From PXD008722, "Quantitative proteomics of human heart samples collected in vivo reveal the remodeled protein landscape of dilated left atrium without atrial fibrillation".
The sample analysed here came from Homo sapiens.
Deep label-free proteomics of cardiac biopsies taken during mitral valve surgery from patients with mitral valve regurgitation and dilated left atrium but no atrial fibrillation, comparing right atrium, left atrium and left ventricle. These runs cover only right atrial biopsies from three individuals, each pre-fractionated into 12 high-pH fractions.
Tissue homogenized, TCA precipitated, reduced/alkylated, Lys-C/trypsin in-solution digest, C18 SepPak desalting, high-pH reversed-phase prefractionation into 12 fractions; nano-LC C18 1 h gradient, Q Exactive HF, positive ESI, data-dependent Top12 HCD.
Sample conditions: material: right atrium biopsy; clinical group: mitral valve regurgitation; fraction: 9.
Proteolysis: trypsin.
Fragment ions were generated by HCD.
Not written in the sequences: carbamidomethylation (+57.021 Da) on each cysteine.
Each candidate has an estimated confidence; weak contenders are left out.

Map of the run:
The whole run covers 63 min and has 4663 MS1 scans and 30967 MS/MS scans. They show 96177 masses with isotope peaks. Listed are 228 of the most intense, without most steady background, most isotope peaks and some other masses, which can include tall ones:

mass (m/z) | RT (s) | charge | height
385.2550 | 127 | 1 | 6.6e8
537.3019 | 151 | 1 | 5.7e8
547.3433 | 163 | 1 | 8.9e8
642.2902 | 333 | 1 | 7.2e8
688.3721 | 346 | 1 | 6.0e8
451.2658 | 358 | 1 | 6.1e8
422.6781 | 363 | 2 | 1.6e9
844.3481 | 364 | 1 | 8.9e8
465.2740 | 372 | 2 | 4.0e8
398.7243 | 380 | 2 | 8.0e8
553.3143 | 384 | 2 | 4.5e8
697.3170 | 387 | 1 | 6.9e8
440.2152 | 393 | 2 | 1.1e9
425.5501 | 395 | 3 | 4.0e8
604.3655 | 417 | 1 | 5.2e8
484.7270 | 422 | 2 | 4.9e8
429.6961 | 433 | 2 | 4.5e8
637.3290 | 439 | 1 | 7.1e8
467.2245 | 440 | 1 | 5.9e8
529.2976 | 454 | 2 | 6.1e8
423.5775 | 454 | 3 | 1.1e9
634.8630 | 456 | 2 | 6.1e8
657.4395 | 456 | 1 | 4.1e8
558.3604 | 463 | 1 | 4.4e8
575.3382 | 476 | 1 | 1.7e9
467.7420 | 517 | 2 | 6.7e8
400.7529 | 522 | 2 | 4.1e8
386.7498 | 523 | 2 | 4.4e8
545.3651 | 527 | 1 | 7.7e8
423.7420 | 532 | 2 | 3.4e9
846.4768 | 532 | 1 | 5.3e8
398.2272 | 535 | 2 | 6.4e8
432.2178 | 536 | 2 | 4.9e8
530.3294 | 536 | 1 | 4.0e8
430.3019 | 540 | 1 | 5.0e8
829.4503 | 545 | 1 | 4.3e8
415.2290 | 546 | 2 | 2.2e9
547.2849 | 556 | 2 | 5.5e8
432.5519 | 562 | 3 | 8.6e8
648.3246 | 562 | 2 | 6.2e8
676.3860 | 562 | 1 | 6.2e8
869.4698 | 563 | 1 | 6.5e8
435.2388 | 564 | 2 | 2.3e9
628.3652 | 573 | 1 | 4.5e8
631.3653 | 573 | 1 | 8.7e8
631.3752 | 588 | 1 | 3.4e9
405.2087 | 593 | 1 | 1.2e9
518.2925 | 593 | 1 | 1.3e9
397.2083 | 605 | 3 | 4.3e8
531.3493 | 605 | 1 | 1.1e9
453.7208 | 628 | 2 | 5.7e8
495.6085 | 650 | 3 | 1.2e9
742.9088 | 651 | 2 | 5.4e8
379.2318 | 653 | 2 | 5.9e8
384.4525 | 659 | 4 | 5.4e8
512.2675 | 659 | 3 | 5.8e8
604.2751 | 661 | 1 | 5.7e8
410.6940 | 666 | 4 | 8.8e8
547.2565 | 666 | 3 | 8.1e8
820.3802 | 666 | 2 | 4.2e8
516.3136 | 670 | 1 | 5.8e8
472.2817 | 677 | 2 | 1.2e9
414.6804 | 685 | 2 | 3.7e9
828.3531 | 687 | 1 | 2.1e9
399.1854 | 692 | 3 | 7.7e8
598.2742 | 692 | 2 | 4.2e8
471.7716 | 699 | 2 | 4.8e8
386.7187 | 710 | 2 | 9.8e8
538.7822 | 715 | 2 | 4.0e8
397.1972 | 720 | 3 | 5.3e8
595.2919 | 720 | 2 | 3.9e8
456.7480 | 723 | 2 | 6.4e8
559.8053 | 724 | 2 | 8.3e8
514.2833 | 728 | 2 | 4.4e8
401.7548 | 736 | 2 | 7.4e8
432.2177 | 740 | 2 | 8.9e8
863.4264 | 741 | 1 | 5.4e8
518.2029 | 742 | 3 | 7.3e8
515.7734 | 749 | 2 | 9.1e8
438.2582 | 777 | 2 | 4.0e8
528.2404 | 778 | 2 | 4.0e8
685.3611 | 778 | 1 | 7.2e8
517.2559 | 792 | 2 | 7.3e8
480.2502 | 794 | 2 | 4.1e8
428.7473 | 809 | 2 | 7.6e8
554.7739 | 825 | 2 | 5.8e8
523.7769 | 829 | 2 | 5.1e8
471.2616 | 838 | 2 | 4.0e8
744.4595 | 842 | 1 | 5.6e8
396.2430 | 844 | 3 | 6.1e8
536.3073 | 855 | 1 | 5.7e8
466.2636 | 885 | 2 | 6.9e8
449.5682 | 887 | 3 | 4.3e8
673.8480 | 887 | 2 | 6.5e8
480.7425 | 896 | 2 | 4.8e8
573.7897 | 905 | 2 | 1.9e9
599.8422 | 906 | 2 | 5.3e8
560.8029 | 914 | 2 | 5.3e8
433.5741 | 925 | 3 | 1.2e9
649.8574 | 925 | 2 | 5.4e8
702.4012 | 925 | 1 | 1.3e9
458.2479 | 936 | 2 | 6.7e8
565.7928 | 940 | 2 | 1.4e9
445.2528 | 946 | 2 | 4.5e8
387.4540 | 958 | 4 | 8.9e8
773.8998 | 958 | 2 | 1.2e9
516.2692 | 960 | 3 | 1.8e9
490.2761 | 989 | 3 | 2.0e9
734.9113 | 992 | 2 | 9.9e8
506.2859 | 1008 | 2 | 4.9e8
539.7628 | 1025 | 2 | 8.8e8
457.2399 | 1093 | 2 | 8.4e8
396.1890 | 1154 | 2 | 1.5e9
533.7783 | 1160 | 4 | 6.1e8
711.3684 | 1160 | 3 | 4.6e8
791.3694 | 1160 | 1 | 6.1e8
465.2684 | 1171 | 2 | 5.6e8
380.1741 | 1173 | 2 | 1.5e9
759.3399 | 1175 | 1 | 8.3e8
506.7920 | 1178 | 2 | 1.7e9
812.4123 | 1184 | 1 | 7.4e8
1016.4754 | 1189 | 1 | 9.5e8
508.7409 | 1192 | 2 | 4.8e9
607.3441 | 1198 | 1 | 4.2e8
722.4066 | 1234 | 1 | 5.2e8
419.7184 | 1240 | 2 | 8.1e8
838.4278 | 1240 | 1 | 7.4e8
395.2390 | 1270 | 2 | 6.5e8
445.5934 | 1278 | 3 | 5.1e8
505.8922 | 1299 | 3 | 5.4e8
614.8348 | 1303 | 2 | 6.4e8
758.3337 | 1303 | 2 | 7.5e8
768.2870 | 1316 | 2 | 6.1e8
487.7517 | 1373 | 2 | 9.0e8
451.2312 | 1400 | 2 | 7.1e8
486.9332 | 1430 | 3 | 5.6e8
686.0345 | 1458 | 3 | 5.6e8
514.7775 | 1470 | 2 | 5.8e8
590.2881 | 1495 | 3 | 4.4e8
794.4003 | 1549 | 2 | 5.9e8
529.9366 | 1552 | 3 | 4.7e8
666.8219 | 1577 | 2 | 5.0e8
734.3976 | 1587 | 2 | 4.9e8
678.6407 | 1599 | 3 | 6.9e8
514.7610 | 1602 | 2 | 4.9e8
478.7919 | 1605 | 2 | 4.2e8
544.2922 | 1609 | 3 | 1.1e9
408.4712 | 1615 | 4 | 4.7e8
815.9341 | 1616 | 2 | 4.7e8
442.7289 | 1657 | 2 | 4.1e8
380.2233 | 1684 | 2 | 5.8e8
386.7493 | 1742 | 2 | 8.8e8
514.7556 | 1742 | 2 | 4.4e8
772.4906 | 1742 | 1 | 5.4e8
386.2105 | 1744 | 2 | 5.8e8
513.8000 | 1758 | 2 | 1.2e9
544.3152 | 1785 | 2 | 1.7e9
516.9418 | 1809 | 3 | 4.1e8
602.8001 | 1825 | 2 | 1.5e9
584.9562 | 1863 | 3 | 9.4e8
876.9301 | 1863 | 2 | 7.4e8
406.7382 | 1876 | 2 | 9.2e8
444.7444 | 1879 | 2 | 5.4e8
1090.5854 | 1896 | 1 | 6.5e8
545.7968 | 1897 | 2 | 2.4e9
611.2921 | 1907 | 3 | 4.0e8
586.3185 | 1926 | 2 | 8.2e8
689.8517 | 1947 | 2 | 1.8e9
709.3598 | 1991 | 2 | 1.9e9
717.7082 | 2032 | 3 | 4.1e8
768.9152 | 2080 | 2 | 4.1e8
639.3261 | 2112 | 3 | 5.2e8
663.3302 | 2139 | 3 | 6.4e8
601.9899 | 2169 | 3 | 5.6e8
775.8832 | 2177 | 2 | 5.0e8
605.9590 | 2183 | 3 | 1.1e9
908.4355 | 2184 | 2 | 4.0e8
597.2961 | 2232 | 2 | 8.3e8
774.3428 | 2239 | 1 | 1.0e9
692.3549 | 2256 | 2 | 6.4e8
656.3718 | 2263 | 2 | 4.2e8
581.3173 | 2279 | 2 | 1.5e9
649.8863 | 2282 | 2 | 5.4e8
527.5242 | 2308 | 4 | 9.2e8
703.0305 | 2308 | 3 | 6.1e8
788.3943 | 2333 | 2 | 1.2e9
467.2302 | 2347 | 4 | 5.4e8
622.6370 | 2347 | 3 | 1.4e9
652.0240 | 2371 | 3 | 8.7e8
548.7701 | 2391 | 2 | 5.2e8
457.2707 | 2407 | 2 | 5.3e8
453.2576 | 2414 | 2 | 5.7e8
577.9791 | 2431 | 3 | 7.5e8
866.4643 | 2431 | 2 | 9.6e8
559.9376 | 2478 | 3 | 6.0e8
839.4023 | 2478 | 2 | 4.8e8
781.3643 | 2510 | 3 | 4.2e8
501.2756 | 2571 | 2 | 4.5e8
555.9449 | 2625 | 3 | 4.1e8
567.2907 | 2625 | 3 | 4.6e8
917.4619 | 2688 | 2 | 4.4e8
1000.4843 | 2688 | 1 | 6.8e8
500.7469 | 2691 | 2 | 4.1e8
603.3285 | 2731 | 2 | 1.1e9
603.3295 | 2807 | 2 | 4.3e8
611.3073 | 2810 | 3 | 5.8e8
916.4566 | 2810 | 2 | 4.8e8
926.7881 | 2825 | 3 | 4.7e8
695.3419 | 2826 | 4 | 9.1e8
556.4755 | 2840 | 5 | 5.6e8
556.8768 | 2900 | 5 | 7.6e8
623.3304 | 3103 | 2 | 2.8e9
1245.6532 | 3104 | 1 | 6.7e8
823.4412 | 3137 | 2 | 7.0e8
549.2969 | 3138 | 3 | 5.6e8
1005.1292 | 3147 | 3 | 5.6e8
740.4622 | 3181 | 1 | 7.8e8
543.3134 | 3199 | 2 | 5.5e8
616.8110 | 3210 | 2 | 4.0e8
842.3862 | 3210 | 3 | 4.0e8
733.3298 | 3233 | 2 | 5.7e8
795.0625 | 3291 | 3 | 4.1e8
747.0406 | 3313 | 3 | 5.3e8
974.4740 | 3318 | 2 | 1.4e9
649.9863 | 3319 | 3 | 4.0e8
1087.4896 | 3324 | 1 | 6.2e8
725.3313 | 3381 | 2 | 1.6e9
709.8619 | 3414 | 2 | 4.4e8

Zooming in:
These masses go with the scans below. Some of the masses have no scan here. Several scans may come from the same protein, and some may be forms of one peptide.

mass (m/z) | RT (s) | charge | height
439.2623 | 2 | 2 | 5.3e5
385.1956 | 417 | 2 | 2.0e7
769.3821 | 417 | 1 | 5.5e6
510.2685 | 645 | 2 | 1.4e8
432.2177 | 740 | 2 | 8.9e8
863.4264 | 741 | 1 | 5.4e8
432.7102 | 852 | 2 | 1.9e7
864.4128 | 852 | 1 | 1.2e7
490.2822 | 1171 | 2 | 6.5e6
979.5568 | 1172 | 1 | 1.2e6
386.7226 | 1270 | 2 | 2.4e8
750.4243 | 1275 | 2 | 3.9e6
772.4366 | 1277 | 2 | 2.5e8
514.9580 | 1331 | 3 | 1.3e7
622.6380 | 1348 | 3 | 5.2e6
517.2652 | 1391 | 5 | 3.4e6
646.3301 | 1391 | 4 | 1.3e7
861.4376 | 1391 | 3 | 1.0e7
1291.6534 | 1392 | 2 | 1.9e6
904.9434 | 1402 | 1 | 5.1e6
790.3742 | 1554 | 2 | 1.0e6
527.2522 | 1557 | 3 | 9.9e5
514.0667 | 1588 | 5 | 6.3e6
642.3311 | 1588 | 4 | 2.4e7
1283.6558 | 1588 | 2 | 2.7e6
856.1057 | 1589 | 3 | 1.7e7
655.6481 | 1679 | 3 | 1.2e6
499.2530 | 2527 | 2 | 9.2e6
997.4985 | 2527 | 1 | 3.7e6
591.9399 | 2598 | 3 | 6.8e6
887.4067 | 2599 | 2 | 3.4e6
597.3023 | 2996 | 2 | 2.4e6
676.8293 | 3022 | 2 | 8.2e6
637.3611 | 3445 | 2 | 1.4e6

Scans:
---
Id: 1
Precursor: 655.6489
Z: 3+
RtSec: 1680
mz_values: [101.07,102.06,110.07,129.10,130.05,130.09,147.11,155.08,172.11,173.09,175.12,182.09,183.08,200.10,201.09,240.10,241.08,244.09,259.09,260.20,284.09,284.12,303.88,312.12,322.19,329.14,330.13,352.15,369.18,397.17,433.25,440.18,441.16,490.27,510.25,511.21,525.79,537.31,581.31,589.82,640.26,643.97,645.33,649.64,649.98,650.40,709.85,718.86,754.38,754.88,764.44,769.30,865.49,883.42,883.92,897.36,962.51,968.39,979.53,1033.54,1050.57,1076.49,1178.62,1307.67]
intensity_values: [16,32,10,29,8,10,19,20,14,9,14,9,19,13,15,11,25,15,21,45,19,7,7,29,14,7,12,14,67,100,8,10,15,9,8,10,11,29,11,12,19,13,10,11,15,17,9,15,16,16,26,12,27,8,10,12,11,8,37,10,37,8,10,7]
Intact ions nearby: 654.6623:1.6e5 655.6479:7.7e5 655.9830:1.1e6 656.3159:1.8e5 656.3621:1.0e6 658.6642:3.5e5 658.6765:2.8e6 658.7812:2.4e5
Peak identities:
y1: 175.12
y2: 322.19
y4: 537.31
y5: 650.40
y6: 764.44
y7: 865.49
y7^2+: 433.25
y8: 979.53
y8^2+: 490.27
y9: 1050.57
y9^2+: 525.79
y10: 1178.62
y10^2+: 589.82
y11: 1307.67
y12^2+: 718.86
y13^2+: 754.38
y15^2+: 883.42
b2: 200.10
b3: 329.14
y9-NH3: 1033.54
y10-NH3^2+: 581.31
y11-H2O^2+: 645.33
y12-H2O^2+: 709.85
b2-H2O: 182.09
b2-NH3: 183.08
b3-NH3: 312.12
b4-H2O: 440.18
b4-NH3: 441.16
b5-H2O: 511.21
b6-H2O: 640.26
b7-H2O: 769.30
b8-H2O: 897.36
b9-H2O: 968.39
a1: 101.07
a2: 172.11
precursor-H2O^3+: 649.64
precursor-NH3^3+: 649.98
internal AE-CO: 173.09
internal AE: 201.09
internal EE-H2O: 241.08
internal EE: 259.09
internal AEE: 330.13
imm(E): 102.06
y13^2+ 13C: 754.88
y15^2+ 13C: 883.92
Candidate: QAEEAEEQANTNLSKFR, firm, 99%
Protein: Myosin-6 (MYH6, P13533) (or a close relative)

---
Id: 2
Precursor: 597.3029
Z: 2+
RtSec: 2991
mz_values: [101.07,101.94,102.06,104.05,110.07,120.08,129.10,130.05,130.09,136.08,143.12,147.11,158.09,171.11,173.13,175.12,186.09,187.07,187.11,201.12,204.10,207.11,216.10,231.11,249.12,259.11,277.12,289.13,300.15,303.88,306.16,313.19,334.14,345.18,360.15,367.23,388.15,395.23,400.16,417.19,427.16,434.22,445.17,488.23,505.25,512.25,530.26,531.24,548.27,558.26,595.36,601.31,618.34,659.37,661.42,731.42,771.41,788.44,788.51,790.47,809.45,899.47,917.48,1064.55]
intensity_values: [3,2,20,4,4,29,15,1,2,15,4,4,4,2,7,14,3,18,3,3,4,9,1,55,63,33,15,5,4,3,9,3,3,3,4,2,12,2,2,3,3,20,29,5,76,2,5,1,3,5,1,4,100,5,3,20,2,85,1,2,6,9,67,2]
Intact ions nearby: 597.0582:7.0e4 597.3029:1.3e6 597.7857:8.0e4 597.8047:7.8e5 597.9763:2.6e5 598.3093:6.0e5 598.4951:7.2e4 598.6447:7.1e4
Peak identities:
y1: 175.12
y2: 306.16
y3: 434.22
y4: 505.25
y5: 618.34
y6: 731.42
y7: 788.44
y8: 917.48
y9: 1064.55
b2: 277.12
y1-NH3: 158.09
y2-NH3: 289.13
y3-NH3: 417.19
y4-NH3: 488.23
y5-NH3: 601.31
y7-NH3: 771.41
y8-H2O: 899.47
b2-H2O: 259.11
b3-H2O: 388.15
b4-H2O: 445.17
b5-H2O: 558.26
a1: 102.06
a2: 249.12
internal GL-CO: 143.12
internal GL: 171.11
internal EG: 187.07
internal EGL: 300.15
internal LAQ: 313.19
internal FEG: 334.14
imm(Q): 101.07
imm(M): 104.05
imm(F): 120.08
Candidate: EFEGLLAQMR, firm, 99%
Protein: LIM and calponin homology domains-containing protein 1 (LIMCH1, Q9UPQ0)

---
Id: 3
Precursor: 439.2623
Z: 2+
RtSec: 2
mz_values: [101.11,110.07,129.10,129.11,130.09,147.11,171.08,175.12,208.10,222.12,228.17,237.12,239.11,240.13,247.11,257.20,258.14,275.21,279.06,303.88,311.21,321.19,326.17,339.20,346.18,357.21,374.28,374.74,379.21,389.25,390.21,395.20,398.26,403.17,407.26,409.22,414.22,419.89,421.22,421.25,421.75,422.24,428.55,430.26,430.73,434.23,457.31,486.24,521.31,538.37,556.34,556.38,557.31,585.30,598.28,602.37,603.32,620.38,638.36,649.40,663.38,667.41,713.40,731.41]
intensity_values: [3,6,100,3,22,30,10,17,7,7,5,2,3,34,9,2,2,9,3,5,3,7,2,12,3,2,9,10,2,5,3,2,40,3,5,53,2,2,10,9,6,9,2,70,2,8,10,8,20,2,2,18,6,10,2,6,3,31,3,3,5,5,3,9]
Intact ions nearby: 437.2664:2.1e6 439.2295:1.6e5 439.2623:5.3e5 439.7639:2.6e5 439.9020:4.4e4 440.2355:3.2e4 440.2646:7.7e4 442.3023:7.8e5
Peak identities:
y1: 147.11
y2: 275.21
y3: 374.28
y4: 521.31
y5: 620.38
y6^2+: 374.74
b2: 258.14
b3: 357.21
b5: 603.32
b6: 731.41
y1-H2O: 129.10
y1-NH3: 130.09
y2-H2O: 257.20
y4-CH4SO: 457.31
y5-CH4SO: 556.38
b2-H2O: 240.13
b3-H2O: 339.20
b4-H2O: 486.24
b5-H2O: 585.30
b6-CH4SO: 667.41
b6-H2O: 713.40
precursor-CH4SO^2+: 407.26
precursor-H2O^2+: 430.26
internal KV: 228.17
internal VM[Oxidation]: 247.11
internal VM[Oxidation]V: 346.18
imm(K): 101.11
Candidate: EKVM[Oxidation]VKK, firm, 98%
Protein: Microtubule-associated protein 1B (MAP1B, P46821)

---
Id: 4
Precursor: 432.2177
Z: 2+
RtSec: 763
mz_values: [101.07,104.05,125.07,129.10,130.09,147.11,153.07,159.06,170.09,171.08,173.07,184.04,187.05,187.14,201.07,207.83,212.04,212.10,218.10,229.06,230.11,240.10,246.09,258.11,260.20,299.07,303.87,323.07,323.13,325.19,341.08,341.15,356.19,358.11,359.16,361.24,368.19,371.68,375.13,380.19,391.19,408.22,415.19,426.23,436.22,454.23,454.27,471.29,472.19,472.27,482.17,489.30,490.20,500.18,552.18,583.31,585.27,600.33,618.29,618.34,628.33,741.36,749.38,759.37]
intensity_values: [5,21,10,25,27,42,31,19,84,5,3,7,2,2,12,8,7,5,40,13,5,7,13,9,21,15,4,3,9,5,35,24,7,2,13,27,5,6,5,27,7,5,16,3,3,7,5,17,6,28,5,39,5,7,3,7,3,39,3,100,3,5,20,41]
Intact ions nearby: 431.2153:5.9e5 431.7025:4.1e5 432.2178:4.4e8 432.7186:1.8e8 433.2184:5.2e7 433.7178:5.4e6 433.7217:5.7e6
Peak identities:
y1: 147.11
y2: 260.20
y3: 361.24
y4: 489.30
y5: 618.34
y6: 749.38
b2: 246.09
b3: 375.13
y1-H2O: 129.10
y1-NH3: 130.09
y4-H2O: 471.29
y4-NH3: 472.27
y5-H2O: 600.33
b2-NH3: 229.06
b3-NH3: 358.11
a2: 218.10
internal QT-H2O: 212.10
internal QT: 230.11
internal EQ-H2O: 240.10
internal EQ: 258.11
internal EQT-H2O: 341.15
internal EQT: 359.16
internal MEQT: 490.20
imm(Q): 101.07
imm(M): 104.05
Candidate: NMEQTIK, firm, 99%
Protein: Myosin-6 (MYH6, P13533) (or a close relative)

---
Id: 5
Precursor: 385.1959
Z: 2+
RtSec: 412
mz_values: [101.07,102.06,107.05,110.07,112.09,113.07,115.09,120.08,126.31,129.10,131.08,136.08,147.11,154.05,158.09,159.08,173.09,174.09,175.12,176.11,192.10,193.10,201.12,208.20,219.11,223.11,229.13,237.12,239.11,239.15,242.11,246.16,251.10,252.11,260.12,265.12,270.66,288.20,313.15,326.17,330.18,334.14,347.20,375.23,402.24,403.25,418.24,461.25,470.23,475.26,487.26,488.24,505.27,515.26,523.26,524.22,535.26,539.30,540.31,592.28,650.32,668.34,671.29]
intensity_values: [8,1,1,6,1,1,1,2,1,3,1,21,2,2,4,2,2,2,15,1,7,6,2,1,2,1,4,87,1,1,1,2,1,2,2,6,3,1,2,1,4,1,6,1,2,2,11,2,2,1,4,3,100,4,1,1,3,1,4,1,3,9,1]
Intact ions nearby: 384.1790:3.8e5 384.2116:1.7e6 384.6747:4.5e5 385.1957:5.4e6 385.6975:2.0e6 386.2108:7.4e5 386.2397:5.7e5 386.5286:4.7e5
Peak identities:
y1: 175.12
y2: 246.16
y3: 347.20
y4: 418.24
y5: 505.27
y6: 668.34
b2: 265.12
y1-NH3: 158.09
y2-NH3: 229.13
y3-NH3: 330.18
y5-H2O: 487.26
y5-NH3: 488.24
y6-H2O: 650.32
b3-H2O: 334.14
a2: 237.12
internal SA-CO: 131.08
internal SA: 159.08
internal AT: 173.09
internal YS-CO: 223.11
internal SAT-H2O: 242.11
internal YS: 251.10
internal SAT: 260.12
imm(R-NH3): 112.09
imm(Y): 136.08
Candidate: TYSATAR, firm, 99%
Protein: Cold shock domain-containing protein C2 (CSDC2, Q9Y534)

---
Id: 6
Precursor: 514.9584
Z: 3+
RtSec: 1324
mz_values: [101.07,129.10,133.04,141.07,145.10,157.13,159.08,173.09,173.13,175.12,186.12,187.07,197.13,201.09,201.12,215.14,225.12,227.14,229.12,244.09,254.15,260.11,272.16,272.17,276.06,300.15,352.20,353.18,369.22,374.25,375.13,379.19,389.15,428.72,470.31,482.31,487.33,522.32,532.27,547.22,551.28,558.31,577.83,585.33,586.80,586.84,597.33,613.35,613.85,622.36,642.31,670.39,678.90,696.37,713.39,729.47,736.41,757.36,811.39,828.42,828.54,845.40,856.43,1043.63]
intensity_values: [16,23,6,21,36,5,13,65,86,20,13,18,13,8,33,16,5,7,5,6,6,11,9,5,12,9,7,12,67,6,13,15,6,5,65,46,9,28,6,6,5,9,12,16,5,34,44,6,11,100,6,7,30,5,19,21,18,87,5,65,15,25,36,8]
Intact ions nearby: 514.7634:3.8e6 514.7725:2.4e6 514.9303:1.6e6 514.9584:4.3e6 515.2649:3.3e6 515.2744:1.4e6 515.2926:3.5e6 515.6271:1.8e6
Peak identities:
y3: 374.25
y4: 487.33
y6: 729.47
y7: 828.54
y9: 1043.63
y9^2+: 522.32
y10^2+: 586.84
y11^2+: 622.36
y12^2+: 678.90
y13^2+: 736.41
b2: 187.07
b3: 300.15
y1-H2O: 129.10
y2-NH3: 201.12
y4-NH3: 470.31
y10-H2O^2+: 577.83
y11-H2O^2+: 613.35
y11-NH3^2+: 613.85
y12-NH3^2+: 670.39
b4-H2O: 353.18
a2: 159.08
a3: 272.16
imm(Q): 101.07
Candidate: ADIAESQVNKLRAK, firm, 99%
Protein: Myosin-6 (MYH6, P13533) (or a close relative)
Probable second peptide in the scan: TAVCDIPPR [z=2] - b2 173.09, y1 175.12, y2 272.17, y3 369.22, y4 482.31, b5 547.22, y5 597.33, y6 757.36, y7 856.43

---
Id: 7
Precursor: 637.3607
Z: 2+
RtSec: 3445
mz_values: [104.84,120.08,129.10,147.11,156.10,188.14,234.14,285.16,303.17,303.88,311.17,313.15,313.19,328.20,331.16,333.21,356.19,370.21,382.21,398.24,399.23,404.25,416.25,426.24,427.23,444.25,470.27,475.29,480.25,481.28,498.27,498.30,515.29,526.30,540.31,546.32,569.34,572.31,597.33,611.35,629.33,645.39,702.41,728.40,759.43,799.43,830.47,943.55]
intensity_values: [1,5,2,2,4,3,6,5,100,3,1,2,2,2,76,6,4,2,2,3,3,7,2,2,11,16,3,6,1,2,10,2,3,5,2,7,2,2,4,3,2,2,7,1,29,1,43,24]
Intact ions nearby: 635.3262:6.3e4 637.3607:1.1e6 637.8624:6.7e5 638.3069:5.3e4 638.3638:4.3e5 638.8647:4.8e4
Peak identities: nothing assigned
Candidate: none found

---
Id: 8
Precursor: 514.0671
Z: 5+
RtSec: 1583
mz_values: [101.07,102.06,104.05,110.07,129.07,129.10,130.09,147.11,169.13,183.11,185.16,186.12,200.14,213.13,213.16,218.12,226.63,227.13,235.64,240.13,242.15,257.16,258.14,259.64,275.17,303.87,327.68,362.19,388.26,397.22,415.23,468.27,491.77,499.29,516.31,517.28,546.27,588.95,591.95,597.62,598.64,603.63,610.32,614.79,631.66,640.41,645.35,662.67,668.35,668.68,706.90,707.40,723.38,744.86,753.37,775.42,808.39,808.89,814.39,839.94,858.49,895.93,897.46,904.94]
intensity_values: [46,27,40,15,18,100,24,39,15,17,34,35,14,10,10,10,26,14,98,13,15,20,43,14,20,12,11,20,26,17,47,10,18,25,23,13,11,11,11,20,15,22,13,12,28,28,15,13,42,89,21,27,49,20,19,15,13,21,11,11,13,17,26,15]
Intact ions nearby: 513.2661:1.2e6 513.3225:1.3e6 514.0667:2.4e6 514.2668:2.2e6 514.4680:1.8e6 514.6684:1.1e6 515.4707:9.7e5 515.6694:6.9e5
Peak identities:
y1: 147.11
y2: 275.17
y3: 388.26
y4: 516.31
y5: 645.35
y12^2+: 706.90
y13^2+: 775.42
y13^3+: 517.28
y14^2+: 839.94
y15^2+: 897.46
y15^3+: 598.64
y16^3+: 631.66
b2: 186.12
b4: 415.23
b5: 546.27
b16^2+: 904.94
b16^3+: 603.63
y1-H2O: 129.10
y1-NH3: 130.09
y2-H2O: 257.16
y2-NH3: 258.14
y4-NH3: 499.29
b4-H2O: 397.22
b16-H2O^2+: 895.93
imm(Q): 101.07
imm(E): 102.06
imm(M): 104.05
imm(H): 110.07
y12^2+ 13C: 707.40
Candidate: GKQTMQVDEHARPQTTLEQLQK, firm, 99%
Protein: 3-ketoacyl-CoA thiolase, mitochondrial (ACAA2, P42765)

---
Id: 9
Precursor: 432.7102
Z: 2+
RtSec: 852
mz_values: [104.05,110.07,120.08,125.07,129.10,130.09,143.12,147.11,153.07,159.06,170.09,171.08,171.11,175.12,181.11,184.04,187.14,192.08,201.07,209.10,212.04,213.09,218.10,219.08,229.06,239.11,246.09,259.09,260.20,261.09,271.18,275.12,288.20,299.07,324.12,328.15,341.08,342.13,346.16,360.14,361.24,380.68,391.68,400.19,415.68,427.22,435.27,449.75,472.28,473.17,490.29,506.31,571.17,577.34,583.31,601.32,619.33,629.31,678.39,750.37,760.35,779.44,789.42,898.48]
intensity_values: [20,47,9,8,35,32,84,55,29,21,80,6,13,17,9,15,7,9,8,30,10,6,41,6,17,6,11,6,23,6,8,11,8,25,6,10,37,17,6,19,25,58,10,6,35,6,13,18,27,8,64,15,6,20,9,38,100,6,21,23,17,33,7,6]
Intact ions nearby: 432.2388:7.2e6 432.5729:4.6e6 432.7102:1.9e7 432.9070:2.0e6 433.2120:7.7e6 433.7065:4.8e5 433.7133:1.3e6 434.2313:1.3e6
Against scan 4, this peptide measures about 0.99 Da heavier. Shared peaks include that scan's b2, y1, y2 and y3. Shifted by that mass: scan 4's y4 to 490.29, y5 to 619.33, y6 to 750.37.
Peak identities:
y1: 147.11
y2: 260.20
y3: 361.24
y4: 490.29
y5: 619.33
y6: 750.37
b2: 246.09
y1-H2O: 129.10
y1-NH3: 130.09
y4-H2O: 472.28
y5-H2O: 601.32
b2-NH3: 229.06
a2: 218.10
internal EQ[Deamidated]T-H2O: 342.13
internal EQ[Deamidated]T: 360.14
imm(M): 104.05
Candidate: NMEQ[Deamidated]TIK, firm, 99%
Protein: Myosin-6 (MYH6, P13533) (or a close relative)

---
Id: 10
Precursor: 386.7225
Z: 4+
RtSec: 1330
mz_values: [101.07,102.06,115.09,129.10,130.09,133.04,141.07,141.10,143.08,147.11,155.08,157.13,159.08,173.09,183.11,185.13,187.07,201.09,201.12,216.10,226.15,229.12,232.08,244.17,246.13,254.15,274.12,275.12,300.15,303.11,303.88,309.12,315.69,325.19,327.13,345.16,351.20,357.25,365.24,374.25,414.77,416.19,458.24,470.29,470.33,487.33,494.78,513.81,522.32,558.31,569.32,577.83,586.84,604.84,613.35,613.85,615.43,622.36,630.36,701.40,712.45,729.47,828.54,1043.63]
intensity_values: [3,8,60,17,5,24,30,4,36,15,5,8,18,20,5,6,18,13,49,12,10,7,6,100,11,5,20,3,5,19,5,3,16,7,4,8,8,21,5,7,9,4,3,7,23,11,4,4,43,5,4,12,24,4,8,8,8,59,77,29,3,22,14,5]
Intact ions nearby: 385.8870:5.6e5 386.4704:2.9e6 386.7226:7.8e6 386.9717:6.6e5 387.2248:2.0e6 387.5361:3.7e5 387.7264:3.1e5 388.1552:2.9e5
Peak identities:
y1: 147.11
y3: 374.25
y4: 487.33
y5: 615.43
y6: 729.47
y6^2+: 365.24
y7: 828.54
y7^2+: 414.77
y9: 1043.63
y9^2+: 522.32
y10^2+: 586.84
y11^2+: 622.36
b2: 187.07
b3: 300.15
y1-H2O: 129.10
y1-NH3: 130.09
y2-NH3: 201.12
y6-NH3: 712.45
y8-NH3^2+: 470.29
y9-NH3^2+: 513.81
y10-H2O^2+: 577.83
y11-H2O^2+: 613.35
y11-NH3^2+: 613.85
a2: 159.08
imm(Q): 101.07
imm(E): 102.06
Candidate: ADIAESQVNKLRAK with an M+1 precursor, firm, 99%
Protein: Myosin-6 (MYH6, P13533) (or a close relative)

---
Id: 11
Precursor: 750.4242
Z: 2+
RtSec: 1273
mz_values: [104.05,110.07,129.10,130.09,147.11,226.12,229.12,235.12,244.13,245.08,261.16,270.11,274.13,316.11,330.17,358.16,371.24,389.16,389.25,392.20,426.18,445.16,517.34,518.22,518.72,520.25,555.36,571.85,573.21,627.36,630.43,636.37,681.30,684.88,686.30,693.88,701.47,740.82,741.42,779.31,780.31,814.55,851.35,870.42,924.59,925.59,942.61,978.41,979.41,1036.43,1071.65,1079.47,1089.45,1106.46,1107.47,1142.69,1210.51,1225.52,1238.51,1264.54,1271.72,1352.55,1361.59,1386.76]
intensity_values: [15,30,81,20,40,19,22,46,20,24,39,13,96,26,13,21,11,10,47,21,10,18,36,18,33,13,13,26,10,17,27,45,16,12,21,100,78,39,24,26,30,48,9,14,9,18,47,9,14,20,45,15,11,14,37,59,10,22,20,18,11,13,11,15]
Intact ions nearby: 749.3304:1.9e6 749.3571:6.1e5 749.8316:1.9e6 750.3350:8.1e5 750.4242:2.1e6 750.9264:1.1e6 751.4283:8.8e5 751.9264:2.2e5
Peak identities:
y1: 147.11
y4: 389.25
y5: 517.34
y6: 630.43
y7: 701.47
y8: 814.55
y9: 942.61
y10: 1071.65
y11: 1142.69
y11^2+: 571.85
y12: 1271.72
y12^2+: 636.37
y13: 1386.76
y13^2+: 693.88
b2: 229.12
b3: 358.16
b6: 686.30
b8: 870.42
y1-H2O: 129.10
y1-NH3: 130.09
y4-H2O: 371.24
y9-NH3: 925.59
y12-H2O^2+: 627.36
y13-H2O^2+: 684.88
a3: 330.17
precursor-H2O^2+: 741.42
internal DE: 245.08
internal DEA: 316.11
internal DEAE: 445.16
Candidate: LDEAEQLALKGGKK, tentative, 50% / LDEAEQIALKGGKK, tentative, 50%
Protein: Myosin-6 (MYH6, P13533) (or a close relative)

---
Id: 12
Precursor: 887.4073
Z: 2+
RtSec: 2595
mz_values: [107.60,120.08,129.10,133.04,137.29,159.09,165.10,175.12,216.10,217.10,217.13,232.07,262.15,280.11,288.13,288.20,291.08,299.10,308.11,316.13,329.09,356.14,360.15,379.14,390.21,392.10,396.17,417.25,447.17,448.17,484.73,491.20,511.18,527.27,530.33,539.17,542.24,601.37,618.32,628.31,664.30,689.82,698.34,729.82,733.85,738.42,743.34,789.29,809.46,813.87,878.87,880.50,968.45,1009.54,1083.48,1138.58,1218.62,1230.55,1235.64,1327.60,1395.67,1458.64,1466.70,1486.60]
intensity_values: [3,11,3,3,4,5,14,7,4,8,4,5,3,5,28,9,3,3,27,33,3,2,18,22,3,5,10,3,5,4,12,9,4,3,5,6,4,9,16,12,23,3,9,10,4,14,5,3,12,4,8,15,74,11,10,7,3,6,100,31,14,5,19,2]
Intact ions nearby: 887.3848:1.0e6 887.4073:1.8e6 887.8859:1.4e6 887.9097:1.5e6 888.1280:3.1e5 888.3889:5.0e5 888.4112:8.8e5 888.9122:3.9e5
Peak identities:
y1: 175.12
y2: 288.20
y3: 417.25
y4: 530.33
y5: 601.37
y6: 738.42
y7: 809.46
y8: 880.50
y9: 1009.54
y10: 1138.58
y11: 1235.64
y11^2+: 618.32
y12: 1395.67
y12^2+: 698.34
y13: 1466.70
y13^2+: 733.85
y14^2+: 813.87
b2: 308.11
b3: 379.14
b4: 539.17
b13: 1486.60
y11-NH3: 1218.62
y12-NH3^2+: 689.82
a2: 280.11
a4: 511.18
internal CA: 232.07
internal PEE: 356.14
internal CAC: 392.10
imm(F): 120.08
imm(C(cam)): 133.04
Candidate: FCACPEEAAHALELR, firm, 99%
Protein: Serine--tRNA ligase, mitochondrial (SARS2, Q9NP81)

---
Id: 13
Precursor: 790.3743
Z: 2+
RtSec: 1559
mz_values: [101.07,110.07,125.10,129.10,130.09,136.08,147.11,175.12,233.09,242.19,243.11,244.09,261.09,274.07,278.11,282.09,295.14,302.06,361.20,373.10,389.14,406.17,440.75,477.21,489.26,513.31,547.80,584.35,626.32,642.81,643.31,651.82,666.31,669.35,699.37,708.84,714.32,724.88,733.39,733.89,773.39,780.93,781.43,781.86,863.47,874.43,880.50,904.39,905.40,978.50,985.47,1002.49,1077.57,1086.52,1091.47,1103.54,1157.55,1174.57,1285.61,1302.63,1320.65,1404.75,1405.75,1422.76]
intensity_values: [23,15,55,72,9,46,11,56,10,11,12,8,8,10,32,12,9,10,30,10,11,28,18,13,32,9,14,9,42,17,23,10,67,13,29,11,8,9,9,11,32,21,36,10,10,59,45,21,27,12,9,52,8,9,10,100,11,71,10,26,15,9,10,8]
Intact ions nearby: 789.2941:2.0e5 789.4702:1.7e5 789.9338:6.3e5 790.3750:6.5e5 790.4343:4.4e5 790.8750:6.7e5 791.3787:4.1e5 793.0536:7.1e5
Peak identities:
y1: 175.12
y2: 361.20
y3: 489.26
y4: 626.32
y5: 773.39
y6: 874.43
y7: 1002.49
y8: 1103.54
y9: 1174.57
y10: 1302.63
y10^2+: 651.82
y11^2+: 708.84
b2: 278.11
b3: 406.17
b4: 477.21
y7-NH3: 985.47
y8-NH3: 1086.52
y9-NH3: 1157.55
y10-NH3: 1285.61
y10-H2O^2+: 642.81
y10-NH3^2+: 643.31
b2-NH3: 261.09
b3-NH3: 389.14
precursor-NH3^2+: 781.86
internal NQ: 243.11
imm(Q): 101.07
imm(H): 110.07
imm(Y): 136.08
Candidate: YNQATQTFHQWR, firm, 99%
Protein: Protein enabled homolog (ENAH, Q8N8S7)

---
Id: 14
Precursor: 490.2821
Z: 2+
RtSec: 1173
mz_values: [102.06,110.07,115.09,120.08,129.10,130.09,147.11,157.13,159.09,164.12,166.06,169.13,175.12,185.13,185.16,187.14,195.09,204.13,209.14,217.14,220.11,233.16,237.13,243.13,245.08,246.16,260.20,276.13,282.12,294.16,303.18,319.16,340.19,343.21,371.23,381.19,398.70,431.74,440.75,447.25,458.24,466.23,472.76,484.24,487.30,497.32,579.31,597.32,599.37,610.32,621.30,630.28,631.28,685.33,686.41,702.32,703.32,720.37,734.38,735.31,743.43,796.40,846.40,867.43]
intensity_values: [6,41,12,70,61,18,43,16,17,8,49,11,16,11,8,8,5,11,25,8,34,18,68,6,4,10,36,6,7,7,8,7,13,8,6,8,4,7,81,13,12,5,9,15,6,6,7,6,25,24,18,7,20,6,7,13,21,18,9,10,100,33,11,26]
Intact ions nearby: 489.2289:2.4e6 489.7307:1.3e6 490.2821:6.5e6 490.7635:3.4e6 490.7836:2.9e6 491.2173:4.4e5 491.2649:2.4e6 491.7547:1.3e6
Peak identities:
y1: 147.11
y2: 260.20
y5: 599.37
y6: 686.41
y7: 743.43
y8^2+: 440.75
b2: 237.13
b3: 294.16
b4: 381.19
b7: 720.37
y1-H2O: 129.10
y1-NH3: 130.09
y3-H2O: 371.23
y8-H2O^2+: 431.74
a2: 209.14
internal HG: 195.09
internal LE: 243.13
internal HGS: 282.12
internal PLE: 340.19
imm(E): 102.06
imm(H): 110.07
Candidate: VHGSPLELK, firm, 99%
Protein: LIM and calponin homology domains-containing protein 1 (LIMCH1, Q9UPQ0)

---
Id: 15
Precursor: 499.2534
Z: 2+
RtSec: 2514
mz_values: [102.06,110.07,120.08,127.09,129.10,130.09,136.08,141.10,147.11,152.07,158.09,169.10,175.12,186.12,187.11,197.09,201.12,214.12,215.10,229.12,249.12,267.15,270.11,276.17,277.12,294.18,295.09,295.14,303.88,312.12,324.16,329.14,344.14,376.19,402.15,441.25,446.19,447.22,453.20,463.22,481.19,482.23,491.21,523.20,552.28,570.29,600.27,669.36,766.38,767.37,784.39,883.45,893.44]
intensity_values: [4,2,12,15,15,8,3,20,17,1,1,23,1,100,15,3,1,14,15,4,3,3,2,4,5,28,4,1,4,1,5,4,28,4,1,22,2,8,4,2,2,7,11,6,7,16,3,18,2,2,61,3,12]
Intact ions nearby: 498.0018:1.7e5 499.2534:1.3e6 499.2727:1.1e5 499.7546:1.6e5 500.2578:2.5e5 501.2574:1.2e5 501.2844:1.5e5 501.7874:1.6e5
Peak identities:
y1: 147.11
y2: 294.18
y3: 441.25
y4: 570.29
y5: 669.36
y6: 784.39
y7: 883.45
b2: 214.12
b3: 329.14
y1-H2O: 129.10
y1-NH3: 130.09
y2-H2O: 276.17
y4-H2O: 552.28
y6-H2O: 766.38
y6-NH3: 767.37
b2-NH3: 197.09
b3-NH3: 312.12
a2: 186.12
internal VD-CO: 187.11
internal VE-CO: 201.12
internal VD: 215.10
internal VE: 229.12
internal EF-CO: 249.12
internal FF-CO: 267.15
internal EF: 277.12
internal FF: 295.14
internal DVE: 344.14
internal VEF: 376.19
internal DVEF: 491.21
imm(E): 102.06
imm(F): 120.08
Candidate: NVDVEFFK, firm, 99%
Protein: Microtubule-associated protein 1B (MAP1B, P46821)

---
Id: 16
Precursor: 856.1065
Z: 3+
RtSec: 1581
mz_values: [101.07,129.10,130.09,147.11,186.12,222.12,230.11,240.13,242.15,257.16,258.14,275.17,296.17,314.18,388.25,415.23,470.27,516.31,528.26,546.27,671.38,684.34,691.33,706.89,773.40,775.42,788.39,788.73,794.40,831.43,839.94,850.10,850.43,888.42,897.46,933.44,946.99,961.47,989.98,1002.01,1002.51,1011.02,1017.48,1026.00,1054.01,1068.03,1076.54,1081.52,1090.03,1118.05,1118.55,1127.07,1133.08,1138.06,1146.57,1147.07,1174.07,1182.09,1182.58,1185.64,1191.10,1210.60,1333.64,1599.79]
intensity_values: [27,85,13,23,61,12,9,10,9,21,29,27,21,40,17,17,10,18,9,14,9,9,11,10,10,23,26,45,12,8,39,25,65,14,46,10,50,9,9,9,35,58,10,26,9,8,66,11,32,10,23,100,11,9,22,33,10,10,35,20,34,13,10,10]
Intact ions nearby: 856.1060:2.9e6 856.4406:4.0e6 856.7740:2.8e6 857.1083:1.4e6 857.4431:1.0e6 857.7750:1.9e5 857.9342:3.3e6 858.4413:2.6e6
The same neutral mass as scan 8, in a different charge state and at about the same time. Shared peaks include scan 8's y1, y2, y3, y4, y12^2+, y13^2+, y14^2+ and y15^2+.
Peak identities:
y1: 147.11
y2: 275.17
y3: 388.25
y4: 516.31
y10: 1185.64
y11^2+: 671.38
y12^2+: 706.89
y13^2+: 775.42
y14^2+: 839.94
y15^2+: 897.46
y16^2+: 946.99
y17^2+: 1011.02
y18^2+: 1076.54
y19^2+: 1127.07
y20^2+: 1191.10
y20^3+: 794.40
b2: 186.12
b3: 314.18
b4: 415.23
b5: 546.27
b7: 773.40
b8: 888.42
b12^2+: 691.33
b17^2+: 961.47
b18^2+: 1026.00
b19^2+: 1090.03
b20^2+: 1146.57
b21^2+: 1210.60
y1-H2O: 129.10
y1-NH3: 130.09
y2-H2O: 257.16
y2-NH3: 258.14
y14-NH3^2+: 831.43
y17-H2O^2+: 1002.01
y17-NH3^2+: 1002.51
y18-NH3^2+: 1068.03
y19-H2O^2+: 1118.05
y19-NH3^2+: 1118.55
y20-H2O^2+: 1182.09
y20-NH3^2+: 1182.58
b3-H2O: 296.17
b5-H2O: 528.26
b19-NH3^2+: 1081.52
b20-NH3^2+: 1138.06
precursor-H2O^3+: 850.10
precursor-NH3^3+: 850.43
internal QT: 230.11
internal QL: 242.15
imm(Q): 101.07
b20^2+ 13C: 1147.07
Candidate: GKQTMQVDEHARPQTTLEQLQK, firm, 99%
Protein: 3-ketoacyl-CoA thiolase, mitochondrial (ACAA2, P42765)

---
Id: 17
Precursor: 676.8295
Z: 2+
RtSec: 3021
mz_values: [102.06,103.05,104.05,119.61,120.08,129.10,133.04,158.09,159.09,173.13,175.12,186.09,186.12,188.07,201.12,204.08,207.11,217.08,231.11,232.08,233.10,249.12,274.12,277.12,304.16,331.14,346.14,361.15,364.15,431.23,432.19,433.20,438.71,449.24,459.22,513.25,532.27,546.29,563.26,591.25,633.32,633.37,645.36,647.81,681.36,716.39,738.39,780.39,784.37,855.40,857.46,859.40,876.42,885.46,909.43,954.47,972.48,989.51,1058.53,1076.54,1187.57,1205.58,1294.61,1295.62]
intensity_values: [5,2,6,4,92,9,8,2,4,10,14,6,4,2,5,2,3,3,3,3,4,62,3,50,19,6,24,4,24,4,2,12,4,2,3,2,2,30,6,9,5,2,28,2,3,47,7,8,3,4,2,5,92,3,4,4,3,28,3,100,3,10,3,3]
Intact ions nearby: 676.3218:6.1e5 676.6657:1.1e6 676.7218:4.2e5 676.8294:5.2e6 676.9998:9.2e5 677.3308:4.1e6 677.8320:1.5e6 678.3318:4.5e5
Peak identities:
y1: 175.12
y2: 304.16
y3: 433.20
y4: 546.29
y5: 645.36
y6: 716.39
y7: 876.42
y7^2+: 438.71
y8: 989.51
y9: 1076.54
y10: 1205.58
b2: 277.12
b3: 364.15
y1-NH3: 158.09
y7-NH3: 859.40
y8-NH3: 972.48
y9-H2O: 1058.53
y10-H2O: 1187.57
b3-H2O: 346.14
b4-H2O: 459.22
a2: 249.12
internal SL-CO: 173.13
internal SL: 201.12
internal CA-CO: 204.08
internal ES: 217.08
internal CA: 232.08
internal LC: 274.12
internal CAV: 331.14
internal SLC: 361.15
internal SLCA: 432.19
imm(E): 102.06
imm(F): 120.08
imm(C(cam)): 133.04
Candidate: FESLCAVLEER, firm, 99%
Protein: Tripartite motif-containing protein 54 (TRIM54, Q9BYV2)
Probable second peptide in the scan: QREPGLGFSFEFTEQQK [z=3] - y4 532.27, y5 633.32, b6 681.36, b7 738.39, y6 780.39, b8 885.46, y7 909.43

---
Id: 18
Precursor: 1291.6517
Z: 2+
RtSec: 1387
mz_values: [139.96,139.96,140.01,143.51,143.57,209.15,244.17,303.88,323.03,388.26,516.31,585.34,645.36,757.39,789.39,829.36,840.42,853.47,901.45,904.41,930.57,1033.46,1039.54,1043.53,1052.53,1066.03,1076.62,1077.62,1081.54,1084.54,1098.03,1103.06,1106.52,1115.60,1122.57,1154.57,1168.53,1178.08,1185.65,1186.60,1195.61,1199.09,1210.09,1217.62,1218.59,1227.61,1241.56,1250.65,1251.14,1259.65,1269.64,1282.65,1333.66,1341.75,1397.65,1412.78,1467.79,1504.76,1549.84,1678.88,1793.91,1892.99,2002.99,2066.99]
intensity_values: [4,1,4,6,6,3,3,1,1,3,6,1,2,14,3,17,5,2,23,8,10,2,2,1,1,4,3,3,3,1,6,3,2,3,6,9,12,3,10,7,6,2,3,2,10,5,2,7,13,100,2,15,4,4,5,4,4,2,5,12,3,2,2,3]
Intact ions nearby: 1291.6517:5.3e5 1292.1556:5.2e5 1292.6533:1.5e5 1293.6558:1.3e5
Compared with scan 8, the neutral mass is about 15.99 Da heavier. Shared peaks include that scan's y3, y4 and y5.
Peak identities:
y3: 388.26
y4: 516.31
y5: 645.36
y10: 1185.65
y11: 1341.75
y12: 1412.78
y13: 1549.84
y14: 1678.88
y15: 1793.91
y16: 1892.99
y18^2+: 1084.54
y20^2+: 1199.09
b7: 789.39
b8: 904.41
b9: 1033.46
b11: 1241.56
b12: 1397.65
b18: 2066.99
b19^2+: 1098.03
b20^2+: 1154.57
b21^2+: 1218.59
b8-CH4SO: 840.42
b10-CH4SO: 1106.52
b12-CH4SO: 1333.66
b18-CH4SO: 2002.99
b21-NH3^2+: 1210.09
precursor-CH4SO^2+: 1259.65
precursor-H2O^2+: 1282.65
Candidate: GKQTM[Oxidation]QVDEHARPQTTLEQLQK, firm, 98%
Protein: 3-ketoacyl-CoA thiolase, mitochondrial (ACAA2, P42765)

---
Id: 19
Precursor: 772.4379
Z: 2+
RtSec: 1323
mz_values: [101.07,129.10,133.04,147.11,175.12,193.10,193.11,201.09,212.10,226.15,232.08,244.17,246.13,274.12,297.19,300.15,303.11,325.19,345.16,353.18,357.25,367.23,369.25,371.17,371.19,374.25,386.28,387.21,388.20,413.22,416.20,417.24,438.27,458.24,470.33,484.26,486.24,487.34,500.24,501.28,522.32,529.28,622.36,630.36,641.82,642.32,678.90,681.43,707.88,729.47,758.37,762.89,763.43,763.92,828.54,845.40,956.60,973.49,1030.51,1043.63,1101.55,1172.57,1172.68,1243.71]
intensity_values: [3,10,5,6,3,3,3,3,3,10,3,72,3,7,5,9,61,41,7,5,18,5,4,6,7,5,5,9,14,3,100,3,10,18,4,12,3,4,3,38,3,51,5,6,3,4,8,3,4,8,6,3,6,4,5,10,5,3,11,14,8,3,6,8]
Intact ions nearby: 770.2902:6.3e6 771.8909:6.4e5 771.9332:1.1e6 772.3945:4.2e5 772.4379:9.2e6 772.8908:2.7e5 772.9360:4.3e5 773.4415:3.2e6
Peak identities:
y1: 147.11
y3: 374.25
y4: 487.34
y6: 729.47
y7: 828.54
y8: 956.60
y9: 1043.63
y9^2+: 522.32
y10: 1172.68
y11: 1243.71
y11^2+: 622.36
y12^2+: 678.90
b3: 300.15
b4: 371.19
b5: 500.24
y1-H2O: 129.10
b4-H2O: 353.18
imm(Q): 101.07
Candidate: ADIAESQVNKLRAK with an M+1 precursor, good, 90%
Protein: Myosin-6 (MYH6, P13533) (or a close relative)

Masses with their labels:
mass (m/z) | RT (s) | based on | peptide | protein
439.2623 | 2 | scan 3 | EKVM[Oxidation]VKK | MAP1B
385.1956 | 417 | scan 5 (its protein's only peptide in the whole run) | TYSATAR | CSDC2 (rests on one peptide)
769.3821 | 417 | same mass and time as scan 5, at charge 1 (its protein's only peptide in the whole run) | TYSATAR | CSDC2 (rests on one peptide)
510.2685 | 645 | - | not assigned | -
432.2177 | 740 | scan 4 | NMEQTIK | MYH6 (or a close relative)
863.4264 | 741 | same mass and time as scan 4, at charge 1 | NMEQTIK | MYH6 (or a close relative)
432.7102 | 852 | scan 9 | NMEQ[Deamidated]TIK | MYH6 (or a close relative)
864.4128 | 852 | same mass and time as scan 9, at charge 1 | NMEQ[Deamidated]TIK | MYH6 (or a close relative)
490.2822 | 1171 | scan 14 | VHGSPLELK | LIMCH1
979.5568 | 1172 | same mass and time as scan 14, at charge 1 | VHGSPLELK | LIMCH1
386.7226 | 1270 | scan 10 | ADIAESQVNKLRAK with an M+1 precursor | MYH6 (or a close relative)
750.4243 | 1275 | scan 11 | LDEAEQLALKGGKK (I or L uncertain) | MYH6 (or a close relative)
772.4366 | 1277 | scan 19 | ADIAESQVNKLRAK with an M+1 precursor | MYH6 (or a close relative)
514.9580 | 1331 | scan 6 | ADIAESQVNKLRAK | MYH6 (or a close relative)
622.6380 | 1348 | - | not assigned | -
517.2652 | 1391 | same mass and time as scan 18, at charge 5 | GKQTM[Oxidation]QVDEHARPQTTLEQLQK | ACAA2
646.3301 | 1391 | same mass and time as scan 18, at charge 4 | GKQTM[Oxidation]QVDEHARPQTTLEQLQK | ACAA2
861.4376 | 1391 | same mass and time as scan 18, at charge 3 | GKQTM[Oxidation]QVDEHARPQTTLEQLQK | ACAA2
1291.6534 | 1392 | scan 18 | GKQTM[Oxidation]QVDEHARPQTTLEQLQK | ACAA2
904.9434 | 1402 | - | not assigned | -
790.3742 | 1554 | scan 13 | YNQATQTFHQWR | ENAH
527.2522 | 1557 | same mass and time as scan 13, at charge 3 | YNQATQTFHQWR | ENAH
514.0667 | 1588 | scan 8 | GKQTMQVDEHARPQTTLEQLQK | ACAA2
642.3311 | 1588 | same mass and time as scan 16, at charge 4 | GKQTMQVDEHARPQTTLEQLQK | ACAA2
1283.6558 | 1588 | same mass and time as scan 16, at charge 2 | GKQTMQVDEHARPQTTLEQLQK | ACAA2
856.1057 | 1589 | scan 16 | GKQTMQVDEHARPQTTLEQLQK | ACAA2
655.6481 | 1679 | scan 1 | QAEEAEEQANTNLSKFR | MYH6 (or a close relative)
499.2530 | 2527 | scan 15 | NVDVEFFK | MAP1B
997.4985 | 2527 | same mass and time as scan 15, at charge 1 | NVDVEFFK | MAP1B
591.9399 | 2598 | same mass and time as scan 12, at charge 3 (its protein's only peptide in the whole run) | FCACPEEAAHALELR | SARS2 (rests on one peptide)
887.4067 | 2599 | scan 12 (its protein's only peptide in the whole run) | FCACPEEAAHALELR | SARS2 (rests on one peptide)
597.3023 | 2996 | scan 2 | EFEGLLAQMR | LIMCH1
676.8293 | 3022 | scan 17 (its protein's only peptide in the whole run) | FESLCAVLEER | TRIM54 (rests on one peptide)
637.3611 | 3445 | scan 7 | not assigned | -

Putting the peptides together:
- Scans 1, 4, 6, 9, 10, 11 and 19: 4 peptides of Myosin-6 (MYH6, P13533). These scans cover residues 1787-1793, 1799-1812, 1883-1899 and 1912-1925 of its 1939 residues. Each could also come from a close relative.
- Scans 2 and 14: 2 peptides of LIM and calponin homology domains-containing protein 1 (LIMCH1, Q9UPQ0). These scans cover residues 152-161 and 598-606 of its 1083 residues.
- Scans 3 and 15: 2 peptides of Microtubule-associated protein 1B (MAP1B, P46821). These scans cover residues 584-590 and 2371-2378 of its 2468 residues.